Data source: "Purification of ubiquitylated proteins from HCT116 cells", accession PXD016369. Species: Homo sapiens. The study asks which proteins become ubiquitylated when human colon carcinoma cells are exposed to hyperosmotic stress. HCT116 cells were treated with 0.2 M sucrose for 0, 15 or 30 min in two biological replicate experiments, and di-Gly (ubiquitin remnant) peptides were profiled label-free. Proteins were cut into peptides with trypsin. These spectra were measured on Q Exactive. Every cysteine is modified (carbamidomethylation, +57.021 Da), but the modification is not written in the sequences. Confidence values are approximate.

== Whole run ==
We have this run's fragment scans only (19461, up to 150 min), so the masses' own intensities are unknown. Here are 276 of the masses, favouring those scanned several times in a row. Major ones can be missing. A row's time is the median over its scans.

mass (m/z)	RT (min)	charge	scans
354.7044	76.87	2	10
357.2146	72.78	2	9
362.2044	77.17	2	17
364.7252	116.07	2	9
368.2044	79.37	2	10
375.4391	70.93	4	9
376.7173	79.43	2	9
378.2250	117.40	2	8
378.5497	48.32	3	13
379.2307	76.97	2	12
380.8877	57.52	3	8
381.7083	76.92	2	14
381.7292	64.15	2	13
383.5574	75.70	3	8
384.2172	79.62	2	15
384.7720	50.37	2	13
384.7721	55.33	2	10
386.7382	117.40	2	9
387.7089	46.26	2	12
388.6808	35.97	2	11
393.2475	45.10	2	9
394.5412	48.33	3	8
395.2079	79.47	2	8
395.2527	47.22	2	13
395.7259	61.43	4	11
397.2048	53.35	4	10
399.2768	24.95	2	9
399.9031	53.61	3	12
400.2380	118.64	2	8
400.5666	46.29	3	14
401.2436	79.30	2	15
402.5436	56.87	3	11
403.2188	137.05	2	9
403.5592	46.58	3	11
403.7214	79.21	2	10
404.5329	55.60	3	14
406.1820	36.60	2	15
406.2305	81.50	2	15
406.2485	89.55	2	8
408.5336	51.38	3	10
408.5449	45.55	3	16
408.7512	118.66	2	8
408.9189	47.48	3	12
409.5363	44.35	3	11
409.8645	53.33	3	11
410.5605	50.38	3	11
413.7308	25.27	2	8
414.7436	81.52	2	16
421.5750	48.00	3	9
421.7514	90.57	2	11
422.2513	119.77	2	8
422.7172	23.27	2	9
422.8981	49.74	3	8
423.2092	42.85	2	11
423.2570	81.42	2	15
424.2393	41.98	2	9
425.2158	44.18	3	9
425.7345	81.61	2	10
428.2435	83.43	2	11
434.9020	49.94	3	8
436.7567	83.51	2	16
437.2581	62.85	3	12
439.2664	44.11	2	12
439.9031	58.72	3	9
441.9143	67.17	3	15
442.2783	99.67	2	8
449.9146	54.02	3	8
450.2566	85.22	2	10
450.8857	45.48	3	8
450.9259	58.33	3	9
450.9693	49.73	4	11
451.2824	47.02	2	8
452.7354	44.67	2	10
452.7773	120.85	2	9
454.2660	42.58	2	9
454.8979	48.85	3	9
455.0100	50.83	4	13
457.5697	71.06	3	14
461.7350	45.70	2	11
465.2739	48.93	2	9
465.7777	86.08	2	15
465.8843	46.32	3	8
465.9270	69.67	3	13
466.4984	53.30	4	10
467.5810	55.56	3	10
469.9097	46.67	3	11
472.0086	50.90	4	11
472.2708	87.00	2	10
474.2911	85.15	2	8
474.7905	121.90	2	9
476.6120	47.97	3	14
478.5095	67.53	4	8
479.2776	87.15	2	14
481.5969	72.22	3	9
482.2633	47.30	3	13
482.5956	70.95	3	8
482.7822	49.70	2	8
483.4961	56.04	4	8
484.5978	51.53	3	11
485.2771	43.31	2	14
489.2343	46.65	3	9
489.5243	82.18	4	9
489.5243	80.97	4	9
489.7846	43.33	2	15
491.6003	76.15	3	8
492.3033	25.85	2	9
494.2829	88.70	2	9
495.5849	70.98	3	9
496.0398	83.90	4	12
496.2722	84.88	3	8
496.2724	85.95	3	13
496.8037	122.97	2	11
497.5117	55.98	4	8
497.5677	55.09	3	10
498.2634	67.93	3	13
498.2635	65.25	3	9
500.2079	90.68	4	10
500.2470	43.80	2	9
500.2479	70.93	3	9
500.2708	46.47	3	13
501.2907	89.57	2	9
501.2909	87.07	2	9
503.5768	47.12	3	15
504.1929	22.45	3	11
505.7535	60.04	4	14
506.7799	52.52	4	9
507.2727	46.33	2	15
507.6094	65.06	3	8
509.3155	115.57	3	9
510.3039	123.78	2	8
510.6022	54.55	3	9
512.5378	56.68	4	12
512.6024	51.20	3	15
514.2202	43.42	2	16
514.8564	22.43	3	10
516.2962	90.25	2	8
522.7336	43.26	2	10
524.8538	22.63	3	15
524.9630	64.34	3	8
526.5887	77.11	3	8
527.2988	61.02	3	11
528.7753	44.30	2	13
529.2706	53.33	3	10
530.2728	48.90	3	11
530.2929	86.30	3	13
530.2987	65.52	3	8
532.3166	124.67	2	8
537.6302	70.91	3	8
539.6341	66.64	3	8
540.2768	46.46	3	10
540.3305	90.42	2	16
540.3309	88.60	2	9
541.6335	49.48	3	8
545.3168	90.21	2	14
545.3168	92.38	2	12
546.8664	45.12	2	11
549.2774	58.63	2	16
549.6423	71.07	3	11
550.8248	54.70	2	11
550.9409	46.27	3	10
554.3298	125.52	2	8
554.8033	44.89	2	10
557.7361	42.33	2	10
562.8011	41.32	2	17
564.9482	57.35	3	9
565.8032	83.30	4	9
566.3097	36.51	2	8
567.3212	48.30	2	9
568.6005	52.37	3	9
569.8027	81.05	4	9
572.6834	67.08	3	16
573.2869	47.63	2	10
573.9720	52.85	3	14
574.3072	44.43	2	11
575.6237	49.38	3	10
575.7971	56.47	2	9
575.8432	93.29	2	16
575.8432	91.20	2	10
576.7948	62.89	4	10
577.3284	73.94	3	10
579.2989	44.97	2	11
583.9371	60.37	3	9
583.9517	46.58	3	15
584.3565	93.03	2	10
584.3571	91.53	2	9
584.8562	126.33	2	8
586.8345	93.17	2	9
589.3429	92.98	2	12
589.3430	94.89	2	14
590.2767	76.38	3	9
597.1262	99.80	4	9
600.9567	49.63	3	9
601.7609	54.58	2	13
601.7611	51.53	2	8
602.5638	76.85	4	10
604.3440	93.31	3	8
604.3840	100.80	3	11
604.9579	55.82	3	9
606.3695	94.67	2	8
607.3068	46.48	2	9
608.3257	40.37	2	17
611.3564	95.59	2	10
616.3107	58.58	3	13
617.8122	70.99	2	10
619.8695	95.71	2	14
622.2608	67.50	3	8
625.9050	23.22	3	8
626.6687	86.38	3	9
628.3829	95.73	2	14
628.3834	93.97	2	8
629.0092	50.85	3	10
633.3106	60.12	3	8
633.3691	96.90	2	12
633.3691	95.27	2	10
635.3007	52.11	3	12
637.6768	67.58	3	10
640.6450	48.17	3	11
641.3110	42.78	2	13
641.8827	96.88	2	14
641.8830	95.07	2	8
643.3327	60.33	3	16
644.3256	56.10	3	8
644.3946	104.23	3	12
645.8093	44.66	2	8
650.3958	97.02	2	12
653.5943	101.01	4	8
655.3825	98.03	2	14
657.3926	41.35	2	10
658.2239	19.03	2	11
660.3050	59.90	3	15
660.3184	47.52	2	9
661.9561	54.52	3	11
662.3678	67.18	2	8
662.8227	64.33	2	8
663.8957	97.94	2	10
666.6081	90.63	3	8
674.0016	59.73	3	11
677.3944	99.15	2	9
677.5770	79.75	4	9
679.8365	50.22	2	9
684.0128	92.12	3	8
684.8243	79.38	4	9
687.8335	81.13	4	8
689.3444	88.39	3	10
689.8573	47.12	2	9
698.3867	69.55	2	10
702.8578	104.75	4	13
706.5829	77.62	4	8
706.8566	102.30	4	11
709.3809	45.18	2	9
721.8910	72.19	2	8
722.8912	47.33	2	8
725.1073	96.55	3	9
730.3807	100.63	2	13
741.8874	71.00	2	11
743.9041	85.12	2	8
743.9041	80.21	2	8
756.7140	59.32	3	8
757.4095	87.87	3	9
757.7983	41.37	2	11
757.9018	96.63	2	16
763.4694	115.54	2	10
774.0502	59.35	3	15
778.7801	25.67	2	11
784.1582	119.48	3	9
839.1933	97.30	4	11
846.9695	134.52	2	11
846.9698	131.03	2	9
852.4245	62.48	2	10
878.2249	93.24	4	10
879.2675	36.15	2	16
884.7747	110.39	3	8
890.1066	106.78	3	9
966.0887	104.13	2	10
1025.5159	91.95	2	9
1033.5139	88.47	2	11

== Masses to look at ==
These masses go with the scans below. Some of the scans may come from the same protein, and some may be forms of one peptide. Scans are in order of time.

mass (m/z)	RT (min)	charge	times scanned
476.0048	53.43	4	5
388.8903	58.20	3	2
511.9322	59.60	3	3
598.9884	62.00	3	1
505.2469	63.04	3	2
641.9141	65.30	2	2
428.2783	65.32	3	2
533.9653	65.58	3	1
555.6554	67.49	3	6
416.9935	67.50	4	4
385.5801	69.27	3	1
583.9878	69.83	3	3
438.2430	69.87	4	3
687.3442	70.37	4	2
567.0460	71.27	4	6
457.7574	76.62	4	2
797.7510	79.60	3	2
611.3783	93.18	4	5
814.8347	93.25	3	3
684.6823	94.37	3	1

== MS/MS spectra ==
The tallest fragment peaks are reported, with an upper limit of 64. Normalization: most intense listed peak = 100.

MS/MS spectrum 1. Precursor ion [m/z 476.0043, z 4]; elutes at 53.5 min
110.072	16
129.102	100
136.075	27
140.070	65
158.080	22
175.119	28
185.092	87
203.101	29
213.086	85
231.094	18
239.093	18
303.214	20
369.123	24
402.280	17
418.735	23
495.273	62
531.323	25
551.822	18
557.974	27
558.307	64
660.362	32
ID: ETPDKVELSK[GG]EEVKR
How sure: 98%
From: Periodic tryptophan protein 1 homolog (PWP1, Q13610)
Annotation: 175.119 -> y1; 203.101 -> a2; 213.086 -> b2-H2O; 231.094 -> b2; 303.214 -> y2; 402.280 -> y3; 495.273 -> y7^2; 531.323 -> y4; 551.822 -> y8^2; 660.362 -> y5

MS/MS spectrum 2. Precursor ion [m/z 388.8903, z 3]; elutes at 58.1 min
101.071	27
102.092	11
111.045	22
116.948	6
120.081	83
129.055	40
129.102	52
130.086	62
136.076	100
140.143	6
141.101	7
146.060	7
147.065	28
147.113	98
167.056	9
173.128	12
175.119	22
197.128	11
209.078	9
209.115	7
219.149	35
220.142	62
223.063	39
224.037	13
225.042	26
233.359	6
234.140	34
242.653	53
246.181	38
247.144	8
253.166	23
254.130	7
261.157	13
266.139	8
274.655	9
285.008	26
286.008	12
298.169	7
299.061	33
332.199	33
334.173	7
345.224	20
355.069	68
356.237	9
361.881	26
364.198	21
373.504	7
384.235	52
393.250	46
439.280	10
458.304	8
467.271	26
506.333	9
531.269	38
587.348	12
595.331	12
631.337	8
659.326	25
ID: LRGGM[Oxidation]QIFVK
How sure: 99%
From: Polyubiquitin-C (UBC, P0CG48) (or a close relative)
Annotation: 101.071 -> imm. Q; 120.081 -> imm. F; 129.102 -> y1-H2O; 130.086 -> y1-NH3; 147.113 -> y1; 197.128 -> y3^2; 246.181 -> y2; 253.166 -> b2-NH3; 266.139 -> b5^2; 356.237 -> a4; 384.235 -> b4; 393.250 -> y3; 467.271 -> b5-CH4SO; 506.333 -> y4; 531.269 -> b5; 595.331 -> b6-CH4SO; 631.337 -> a6; 659.326 -> b6

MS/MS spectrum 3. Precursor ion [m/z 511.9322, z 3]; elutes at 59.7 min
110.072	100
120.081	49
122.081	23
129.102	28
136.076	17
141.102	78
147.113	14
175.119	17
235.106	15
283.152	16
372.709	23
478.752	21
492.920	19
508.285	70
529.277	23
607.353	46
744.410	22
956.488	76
ID: K[GG]SFTPDHVVYAR
How sure: 99%
From: Caveolae-associated protein 1 (CAVIN1, Q6NZI2)
Annotation: 110.072 -> imm. H; 120.081 -> imm. F; 136.076 -> imm. Y; 175.119 -> y1; 235.106 -> internal-SF; 372.709 -> y6^2; 478.752 -> y8^2; 508.285 -> y4; 529.277 -> y9^2; 607.353 -> y5; 744.410 -> y6; 956.488 -> y8

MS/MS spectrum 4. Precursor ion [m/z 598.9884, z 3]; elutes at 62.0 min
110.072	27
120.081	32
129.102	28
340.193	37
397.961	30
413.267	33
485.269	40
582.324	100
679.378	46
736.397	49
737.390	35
ID: AATK[GG]QAGGFLGPPPPSGK
How sure: 60%
From: Calcium load-activated calcium channel (TMCO1, Q9UM00), if the peptide is right
Annotation: 120.081 -> imm. F; 129.102 -> y1-H2O; 340.193 -> y7^2; 485.269 -> y5; 582.324 -> y6; 679.378 -> y7; 736.397 -> y8

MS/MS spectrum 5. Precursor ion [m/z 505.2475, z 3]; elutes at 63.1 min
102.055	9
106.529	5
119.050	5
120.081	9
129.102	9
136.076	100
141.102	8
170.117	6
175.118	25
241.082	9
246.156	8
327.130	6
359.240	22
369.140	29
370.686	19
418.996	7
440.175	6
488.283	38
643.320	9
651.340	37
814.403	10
ID: EEQAK[GG]YYELAR
How sure: 99%
From: Lymphoid enhancer-binding factor 1 (LEF1, Q9UJU2) (or a close relative)
Annotation: 102.055 -> a1; 136.076 -> imm. Y; 175.118 -> y1; 241.082 -> b2-H2O; 246.156 -> y2; 327.130 -> internal-YY; 359.240 -> y3; 369.140 -> b3-H2O; 440.175 -> b4-H2O; 488.283 -> y4; 651.340 -> y5; 814.403 -> y6

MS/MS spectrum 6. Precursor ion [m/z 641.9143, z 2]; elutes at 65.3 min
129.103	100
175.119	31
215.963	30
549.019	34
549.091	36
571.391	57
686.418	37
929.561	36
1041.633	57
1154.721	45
ID: KLIK[GG]DGLIIR
How sure: 99%
From: Large ribosomal subunit protein eL19 (RPL19, P84098)
Annotation: 175.119 -> y1; 571.391 -> y5; 686.418 -> y6; 1041.633 -> y8; 1154.721 -> y9

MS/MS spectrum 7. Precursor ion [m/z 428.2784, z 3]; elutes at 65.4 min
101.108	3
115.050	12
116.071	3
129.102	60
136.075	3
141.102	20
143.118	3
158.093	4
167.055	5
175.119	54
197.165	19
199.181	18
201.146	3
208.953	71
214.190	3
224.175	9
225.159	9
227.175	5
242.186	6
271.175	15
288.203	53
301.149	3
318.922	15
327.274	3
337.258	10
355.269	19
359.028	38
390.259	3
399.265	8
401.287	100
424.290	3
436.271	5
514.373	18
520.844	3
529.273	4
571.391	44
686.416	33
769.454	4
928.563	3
The same neutral mass as scan 6, at another charge and at about the same time. The peaks in common include that scan's y1, y5 and y6.
ID: KLIK[GG]DGLIIR
How sure: 99%
From: Large ribosomal subunit protein eL19 (RPL19, P84098)
Annotation: 101.108 -> a1; 158.093 -> y1-NH3; 175.119 -> y1; 199.181 -> internal-LI-CO; 201.146 -> y3^2; 214.190 -> a2; 224.175 -> b2-H2O; 225.159 -> b2-NH3; 227.175 -> internal-LI; 242.186 -> b2; 271.175 -> y2-NH3; 288.203 -> y2; 327.274 -> a3; 337.258 -> b3-H2O; 355.269 -> b3; 401.287 -> y3; 514.373 -> y4; 571.391 -> y5; 686.416 -> y6; 769.454 -> b6; 928.563 -> y7

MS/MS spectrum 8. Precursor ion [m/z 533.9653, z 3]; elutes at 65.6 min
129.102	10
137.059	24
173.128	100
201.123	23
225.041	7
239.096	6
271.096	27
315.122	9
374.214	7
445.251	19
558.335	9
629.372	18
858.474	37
ID: SIEVAK[GG]TQALAQAR
How sure: 90%
From: E3 ubiquitin-protein ligase TRIM65 (TRIM65, Q6PJ69)
Annotation: 173.128 -> a2; 201.123 -> b2; 374.214 -> y3; 445.251 -> y4; 558.335 -> y5; 629.372 -> y6; 858.474 -> y8

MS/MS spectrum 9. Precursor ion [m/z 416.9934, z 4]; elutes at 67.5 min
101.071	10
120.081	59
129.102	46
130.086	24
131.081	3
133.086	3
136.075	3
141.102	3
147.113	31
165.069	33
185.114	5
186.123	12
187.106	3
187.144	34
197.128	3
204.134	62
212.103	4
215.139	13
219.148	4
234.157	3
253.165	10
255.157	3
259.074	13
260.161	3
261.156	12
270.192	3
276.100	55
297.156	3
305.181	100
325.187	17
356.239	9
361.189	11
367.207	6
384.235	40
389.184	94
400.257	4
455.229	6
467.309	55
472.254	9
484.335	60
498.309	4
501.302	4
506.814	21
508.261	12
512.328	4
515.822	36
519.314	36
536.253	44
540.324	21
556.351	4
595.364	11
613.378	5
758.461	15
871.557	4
ID: LRGGM[Oxidation]QIFVKTLTGK
How sure: 90%
From: Polyubiquitin-C (UBC, P0CG48) (or a close relative)
Annotation: 101.071 -> imm. Q; 120.081 -> imm. F; 129.102 -> y1-H2O; 130.086 -> y1-NH3; 147.113 -> y1; 186.123 -> y2-H2O; 187.106 -> y2-NH3; 204.134 -> y2; 253.165 -> b2-NH3; 260.161 -> y5^2; 270.192 -> b2; 305.181 -> y3; 356.239 -> a4; 367.207 -> b4-NH3; 384.235 -> b4; 389.184 -> internal-M[Oxidation]QI; 400.257 -> y4-H2O; 501.302 -> y5-H2O; 519.314 -> y5; 536.253 -> internal-M[Oxidation]QIF

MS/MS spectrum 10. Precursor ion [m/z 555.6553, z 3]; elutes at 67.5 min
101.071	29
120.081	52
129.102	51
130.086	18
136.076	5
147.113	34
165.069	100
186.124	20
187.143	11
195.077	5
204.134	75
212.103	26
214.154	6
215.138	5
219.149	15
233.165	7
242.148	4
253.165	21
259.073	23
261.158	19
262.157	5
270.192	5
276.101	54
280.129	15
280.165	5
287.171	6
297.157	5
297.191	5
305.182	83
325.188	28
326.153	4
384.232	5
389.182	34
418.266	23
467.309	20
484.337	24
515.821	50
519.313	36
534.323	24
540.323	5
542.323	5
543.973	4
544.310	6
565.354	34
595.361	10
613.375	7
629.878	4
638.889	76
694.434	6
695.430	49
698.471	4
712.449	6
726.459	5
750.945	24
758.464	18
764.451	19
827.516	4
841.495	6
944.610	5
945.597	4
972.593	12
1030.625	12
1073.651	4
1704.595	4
The same neutral mass as scan 9, at another charge and at about the same time. The peaks in common include scan 9's b2, b4, y1, y2, y3 and y5.
ID: LRGGM[Oxidation]QIFVKTLTGK
How sure: 99%
From: Polyubiquitin-C (UBC, P0CG48) (or a close relative)
Annotation: 101.071 -> imm. Q; 120.081 -> imm. F; 129.102 -> y1-H2O; 130.086 -> y1-NH3; 147.113 -> y1; 186.124 -> y2-H2O; 204.134 -> y2; 253.165 -> b2-NH3; 270.192 -> b2; 287.171 -> y3-H2O; 305.182 -> y3; 384.232 -> b4; 389.182 -> internal-M[Oxidation]QI; 418.266 -> y4; 519.313 -> y5; 534.323 -> prec-CH4SO^3

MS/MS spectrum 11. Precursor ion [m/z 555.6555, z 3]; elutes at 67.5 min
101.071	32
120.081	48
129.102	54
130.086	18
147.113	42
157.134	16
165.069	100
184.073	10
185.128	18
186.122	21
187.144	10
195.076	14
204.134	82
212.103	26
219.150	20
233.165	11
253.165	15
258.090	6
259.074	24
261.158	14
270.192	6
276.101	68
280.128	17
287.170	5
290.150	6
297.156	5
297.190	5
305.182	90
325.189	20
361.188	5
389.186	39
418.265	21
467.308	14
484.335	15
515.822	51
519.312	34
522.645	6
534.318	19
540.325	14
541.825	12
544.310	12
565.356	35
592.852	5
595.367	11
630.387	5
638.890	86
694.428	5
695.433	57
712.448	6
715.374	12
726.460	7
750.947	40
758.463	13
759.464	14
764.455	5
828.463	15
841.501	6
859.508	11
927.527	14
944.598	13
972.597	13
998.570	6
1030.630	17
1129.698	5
The same neutral mass as scan 9, at another charge and at about the same time. The peaks in common include scan 9's b2, y1, y2, y3 and y5.
ID: LRGGM[Oxidation]QIFVKTLTGK
How sure: 90%
From: Polyubiquitin-C (UBC, P0CG48) (or a close relative)
Annotation: 101.071 -> imm. Q; 120.081 -> imm. F; 129.102 -> y1-H2O; 130.086 -> y1-NH3; 147.113 -> y1; 186.122 -> y2-H2O; 204.134 -> y2; 253.165 -> b2-NH3; 270.192 -> b2; 287.170 -> y3-H2O; 305.182 -> y3; 389.186 -> internal-M[Oxidation]QI; 418.265 -> y4; 519.312 -> y5; 534.318 -> prec-CH4SO^3; 630.387 -> y6-NH3

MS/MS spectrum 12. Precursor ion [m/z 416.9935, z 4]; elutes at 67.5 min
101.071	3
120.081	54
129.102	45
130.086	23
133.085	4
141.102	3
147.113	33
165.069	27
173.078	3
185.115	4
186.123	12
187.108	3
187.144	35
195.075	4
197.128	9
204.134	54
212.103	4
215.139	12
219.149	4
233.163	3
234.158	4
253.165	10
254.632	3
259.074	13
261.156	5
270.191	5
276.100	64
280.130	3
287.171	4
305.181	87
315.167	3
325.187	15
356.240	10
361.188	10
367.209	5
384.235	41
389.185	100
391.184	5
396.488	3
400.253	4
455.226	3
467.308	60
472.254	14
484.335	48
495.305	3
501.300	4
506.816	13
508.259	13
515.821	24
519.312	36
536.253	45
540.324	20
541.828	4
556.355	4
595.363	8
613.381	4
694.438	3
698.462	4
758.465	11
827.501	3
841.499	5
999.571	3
Same neutral mass as scan 11, in a different charge state and at about the same time. The peaks in common include that scan's b2, y1, y2, y3 and y5.
ID: LRGGM[Oxidation]QIFVKTLTGK
How sure: 90%
From: Polyubiquitin-C (UBC, P0CG48) (or a close relative)
Annotation: 101.071 -> imm. Q; 120.081 -> imm. F; 129.102 -> y1-H2O; 130.086 -> y1-NH3; 147.113 -> y1; 186.123 -> y2-H2O; 187.108 -> y2-NH3; 204.134 -> y2; 253.165 -> b2-NH3; 270.191 -> b2; 287.171 -> y3-H2O; 305.181 -> y3; 356.240 -> a4; 367.209 -> b4-NH3; 384.235 -> b4; 389.185 -> internal-M[Oxidation]QI; 400.253 -> y4-H2O; 495.305 -> y9-NH3^2; 501.300 -> y5-H2O; 519.312 -> y5; 536.253 -> internal-M[Oxidation]QIF

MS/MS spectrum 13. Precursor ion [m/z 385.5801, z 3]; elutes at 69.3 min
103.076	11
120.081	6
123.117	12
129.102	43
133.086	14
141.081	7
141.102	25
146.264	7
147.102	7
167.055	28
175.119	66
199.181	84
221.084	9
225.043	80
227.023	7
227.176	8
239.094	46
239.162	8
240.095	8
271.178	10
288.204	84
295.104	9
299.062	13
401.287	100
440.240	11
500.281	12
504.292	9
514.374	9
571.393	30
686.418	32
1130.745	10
Relative to scan 7, this peptide measures about 128.09 Da lighter. The peaks in common include scan 7's y1, y2, y3, y4, y5 and y6. Shifted by that mass: scan 7's b3 to 227.176 (b2 here).
ID: LIK[GG]DGLIIR
How sure: 99%
From: Large ribosomal subunit protein eL19 (RPL19, P84098)
Annotation: 175.119 -> y1; 199.181 -> a2; 227.176 -> b2; 271.178 -> y2-NH3; 288.204 -> y2; 401.287 -> y3; 514.374 -> y4; 571.393 -> y5; 686.418 -> y6

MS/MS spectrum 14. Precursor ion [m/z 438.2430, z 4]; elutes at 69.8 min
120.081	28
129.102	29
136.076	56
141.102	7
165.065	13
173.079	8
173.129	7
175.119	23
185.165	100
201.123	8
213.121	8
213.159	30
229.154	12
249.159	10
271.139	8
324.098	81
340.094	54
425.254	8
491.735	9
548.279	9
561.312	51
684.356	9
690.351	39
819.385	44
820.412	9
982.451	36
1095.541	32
ID: LVLSK[GG]LYEEGSNKR
How sure: 99%
From: Proteasome subunit alpha type-3 (PSMA3, P25788)
Annotation: 136.076 -> imm. Y; 173.129 -> internal-LS-CO; 175.119 -> y1; 185.165 -> a2; 201.123 -> internal-LS; 213.159 -> b2; 491.735 -> y8^2; 548.279 -> y9^2; 561.312 -> y5; 690.351 -> y6; 819.385 -> y7; 982.451 -> y8; 1095.541 -> y9

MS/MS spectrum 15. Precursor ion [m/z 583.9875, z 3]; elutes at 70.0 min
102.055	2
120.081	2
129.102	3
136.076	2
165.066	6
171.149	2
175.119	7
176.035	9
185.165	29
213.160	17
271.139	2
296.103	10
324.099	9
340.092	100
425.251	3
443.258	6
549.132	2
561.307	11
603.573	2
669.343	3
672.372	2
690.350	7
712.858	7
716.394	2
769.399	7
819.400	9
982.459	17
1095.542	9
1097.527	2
Same neutral mass as scan 14, in a different charge state and at about the same time. Shared peaks include scan 14's b2, y1, y5, y6, y7, y8 and y9.
ID: LVLSK[GG]LYEEGSNKR
How sure: 99%
From: Proteasome subunit alpha type-3 (PSMA3, P25788)
Annotation: 102.055 -> imm. E; 136.076 -> imm. Y; 175.119 -> y1; 185.165 -> a2; 213.160 -> b2; 425.251 -> internal-LSK[GG]-H2O; 443.258 -> internal-LSK[GG]; 561.307 -> y5; 669.343 -> y10^2; 690.350 -> y6; 712.858 -> y11^2; 769.399 -> y12^2; 819.400 -> y7; 982.459 -> y8; 1095.542 -> y9

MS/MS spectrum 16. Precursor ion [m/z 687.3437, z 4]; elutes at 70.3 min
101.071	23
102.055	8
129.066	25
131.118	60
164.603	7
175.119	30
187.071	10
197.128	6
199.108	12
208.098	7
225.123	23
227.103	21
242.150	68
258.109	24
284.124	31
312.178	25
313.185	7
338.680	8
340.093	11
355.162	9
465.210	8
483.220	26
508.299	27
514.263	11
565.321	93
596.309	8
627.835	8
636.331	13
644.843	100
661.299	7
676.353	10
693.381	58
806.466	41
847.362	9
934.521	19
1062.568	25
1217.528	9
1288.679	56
ID: IQAGEIGEM[Oxidation]K[GG]DGVPEGAQLQGPVHR
How sure: 99%
From: Y-box-binding protein 3 (YBX3, P16989)
Annotation: 101.071 -> imm. Q; 102.055 -> imm. E; 129.066 -> internal-AG; 175.119 -> y1; 187.071 -> internal-GE; 197.128 -> internal-VP; 199.108 -> internal-PE-CO; 225.123 -> b2-NH3; 227.103 -> internal-PE; 242.150 -> b2; 258.109 -> internal-AGE; 284.124 -> internal-PEG; 312.178 -> y2; 313.185 -> b3; 338.680 -> y6-NH3^2; 355.162 -> internal-PEGA; 483.220 -> internal-PEGAQ; 508.299 -> y4; 514.263 -> internal-K[GG]DGV; 565.321 -> y5; 636.331 -> y12-NH3^2; 644.843 -> y12^2; 676.353 -> y6-NH3; 693.381 -> y6; 806.466 -> y7; 934.521 -> y8; 1288.679 -> y12

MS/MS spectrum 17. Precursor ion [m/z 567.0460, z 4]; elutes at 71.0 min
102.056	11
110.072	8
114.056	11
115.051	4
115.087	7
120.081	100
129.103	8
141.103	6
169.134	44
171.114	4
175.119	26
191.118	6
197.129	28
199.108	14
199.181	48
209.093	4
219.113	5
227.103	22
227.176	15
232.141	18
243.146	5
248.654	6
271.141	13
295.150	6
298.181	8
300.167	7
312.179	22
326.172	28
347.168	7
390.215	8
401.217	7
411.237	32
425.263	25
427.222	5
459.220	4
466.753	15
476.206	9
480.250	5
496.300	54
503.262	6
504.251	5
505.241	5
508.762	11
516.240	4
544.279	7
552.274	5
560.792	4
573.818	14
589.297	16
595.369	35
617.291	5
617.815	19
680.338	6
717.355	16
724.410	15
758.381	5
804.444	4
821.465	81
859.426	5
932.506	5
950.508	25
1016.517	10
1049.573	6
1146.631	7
ID: none found

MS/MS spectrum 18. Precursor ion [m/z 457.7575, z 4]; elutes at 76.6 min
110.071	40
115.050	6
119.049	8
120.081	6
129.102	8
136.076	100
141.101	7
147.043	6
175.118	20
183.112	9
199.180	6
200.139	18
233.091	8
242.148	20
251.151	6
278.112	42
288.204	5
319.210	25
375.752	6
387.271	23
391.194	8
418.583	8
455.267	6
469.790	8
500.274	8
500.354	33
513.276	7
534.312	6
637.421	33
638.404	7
ID: IADLQGK[GG]TSYHLVLR
How sure: 90%
From: Leukemia inhibitory factor receptor (LIFR, P42702)
Annotation: 110.071 -> imm. H; 136.076 -> imm. Y; 175.118 -> y1; 242.148 -> internal-LQ; 251.151 -> internal-HL; 288.204 -> y2; 319.210 -> y5^2; 387.271 -> y3; 500.354 -> y4; 637.421 -> y5

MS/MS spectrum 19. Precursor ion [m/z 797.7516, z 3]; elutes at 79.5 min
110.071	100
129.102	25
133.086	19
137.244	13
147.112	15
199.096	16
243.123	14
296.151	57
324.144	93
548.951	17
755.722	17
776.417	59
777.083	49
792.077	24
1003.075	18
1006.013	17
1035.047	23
ID: none found

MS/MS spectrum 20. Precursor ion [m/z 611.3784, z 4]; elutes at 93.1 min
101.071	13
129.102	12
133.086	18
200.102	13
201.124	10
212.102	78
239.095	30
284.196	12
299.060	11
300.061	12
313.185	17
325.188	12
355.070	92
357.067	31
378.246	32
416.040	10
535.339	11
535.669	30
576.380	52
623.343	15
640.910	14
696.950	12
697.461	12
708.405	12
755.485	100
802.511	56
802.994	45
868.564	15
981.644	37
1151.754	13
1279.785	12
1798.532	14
ID: VPLAESK[GG]LLPAKRGLLEKPLR
How sure: 40%
Competing matches: VPLAESKLLPAK[GG]RGLLEKPLR (20%)
These differ only in where the modification sits.
From: EvC complex member EVC (EVC, P57679), if the peptide is right
Annotation (best match): 284.196 -> internal-GLL; 313.185 -> y5-NH3^2; 378.246 -> y6^2; 640.910 -> y11^2; 755.485 -> y6; 802.511 -> y14^2; 868.564 -> y7

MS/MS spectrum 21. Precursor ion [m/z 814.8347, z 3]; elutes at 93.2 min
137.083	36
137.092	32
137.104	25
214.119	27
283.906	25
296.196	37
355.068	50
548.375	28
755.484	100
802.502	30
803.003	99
ID: VPLAESKLLPAK[GG]RGLLEKPLR
How sure: 50%
Competing matches: VPLAESKLLPAKRGLLEK[GG]PLR (10%)
These differ only in where the modification sits.
From: EvC complex member EVC (EVC, P57679), if the peptide is right
Annotation (best match): 755.484 -> y6; 803.003 -> y13^2

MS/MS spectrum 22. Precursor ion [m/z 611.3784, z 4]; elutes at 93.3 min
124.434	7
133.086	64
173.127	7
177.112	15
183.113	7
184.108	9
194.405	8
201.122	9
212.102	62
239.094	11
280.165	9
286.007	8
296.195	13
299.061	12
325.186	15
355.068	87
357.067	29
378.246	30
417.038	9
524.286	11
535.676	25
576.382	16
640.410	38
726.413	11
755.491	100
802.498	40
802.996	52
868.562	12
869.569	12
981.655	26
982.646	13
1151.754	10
ID: VPLAESKLLPAK[GG]RGLLEKPLR
How sure: 50%
Competing matches: VPLAESK[GG]LLPAKRGLLEKPLR (10%)
These differ only in where the modification sits.
From: EvC complex member EVC (EVC, P57679), if the peptide is right
Annotation (best match): 378.246 -> y6^2; 535.676 -> y13^3; 755.491 -> y6; 802.996 -> y13^2; 868.562 -> y7; 869.569 -> y7 isotope

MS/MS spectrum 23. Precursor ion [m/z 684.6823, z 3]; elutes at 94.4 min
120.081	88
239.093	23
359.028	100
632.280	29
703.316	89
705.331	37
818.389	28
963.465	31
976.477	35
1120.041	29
ID: TGFRDQLASIFLACTSHK
How sure: 90%
From: Probable ATP-dependent RNA helicase DDX52 (DDX52, Q9Y2R4)
Annotation: 120.081 -> imm. F; 632.280 -> y5; 703.316 -> y6; 705.331 -> b6; 963.465 -> y8; 976.477 -> b9

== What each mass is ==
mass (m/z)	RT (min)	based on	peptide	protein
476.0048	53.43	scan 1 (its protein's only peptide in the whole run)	ETPDKVELSK[GG]EEVKR	PWP1 (rests on one peptide)
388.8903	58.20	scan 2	LRGGM[Oxidation]QIFVK	UBC (or a close relative)
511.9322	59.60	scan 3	K[GG]SFTPDHVVYAR	CAVIN1
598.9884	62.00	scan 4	AATK[GG]QAGGFLGPPPPSGK (uncertain)	TMCO1, if the peptide is right
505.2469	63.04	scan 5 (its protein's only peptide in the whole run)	EEQAK[GG]YYELAR	LEF1 (or a close relative) (rests on one peptide)
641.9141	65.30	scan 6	KLIK[GG]DGLIIR	RPL19
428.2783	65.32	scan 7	KLIK[GG]DGLIIR	RPL19
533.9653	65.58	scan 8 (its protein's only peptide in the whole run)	SIEVAK[GG]TQALAQAR	TRIM65 (rests on one peptide)
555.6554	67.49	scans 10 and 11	LRGGM[Oxidation]QIFVKTLTGK	UBC (or a close relative)
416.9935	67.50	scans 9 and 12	LRGGM[Oxidation]QIFVKTLTGK	UBC (or a close relative)
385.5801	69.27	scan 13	LIK[GG]DGLIIR	RPL19
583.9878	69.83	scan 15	LVLSK[GG]LYEEGSNKR	PSMA3
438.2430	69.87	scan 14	LVLSK[GG]LYEEGSNKR	PSMA3
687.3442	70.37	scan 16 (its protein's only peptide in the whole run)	IQAGEIGEM[Oxidation]K[GG]DGVPEGAQLQGPVHR	YBX3 (rests on one peptide)
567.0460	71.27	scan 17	unlabelled	-
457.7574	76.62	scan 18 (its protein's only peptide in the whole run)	IADLQGK[GG]TSYHLVLR	LIFR (rests on one peptide)
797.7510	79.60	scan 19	unlabelled	-
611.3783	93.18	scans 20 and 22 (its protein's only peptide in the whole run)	VPLAESKLLPAK[GG]RGLLEKPLR (only a guess)	EVC, if the peptide is right (rests on one peptide)
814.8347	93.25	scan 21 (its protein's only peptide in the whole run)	VPLAESKLLPAK[GG]RGLLEKPLR (only a guess)	EVC, if the peptide is right (rests on one peptide)
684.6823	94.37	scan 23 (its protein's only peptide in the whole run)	TGFRDQLASIFLACTSHK	DDX52 (rests on one peptide)

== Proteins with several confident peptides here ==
- Scans 2, 9, 10, 11 and 12: 2 peptides of Polyubiquitin-C (UBC, P0CG48). These scans cover residues 73-87 of its 685 residues. Each could also come from a close relative.
- Scans 6, 7 and 13: 2 peptides of Large ribosomal subunit protein eL19 (RPL19, P84098). These scans cover residues 43-52 of its 196 residues.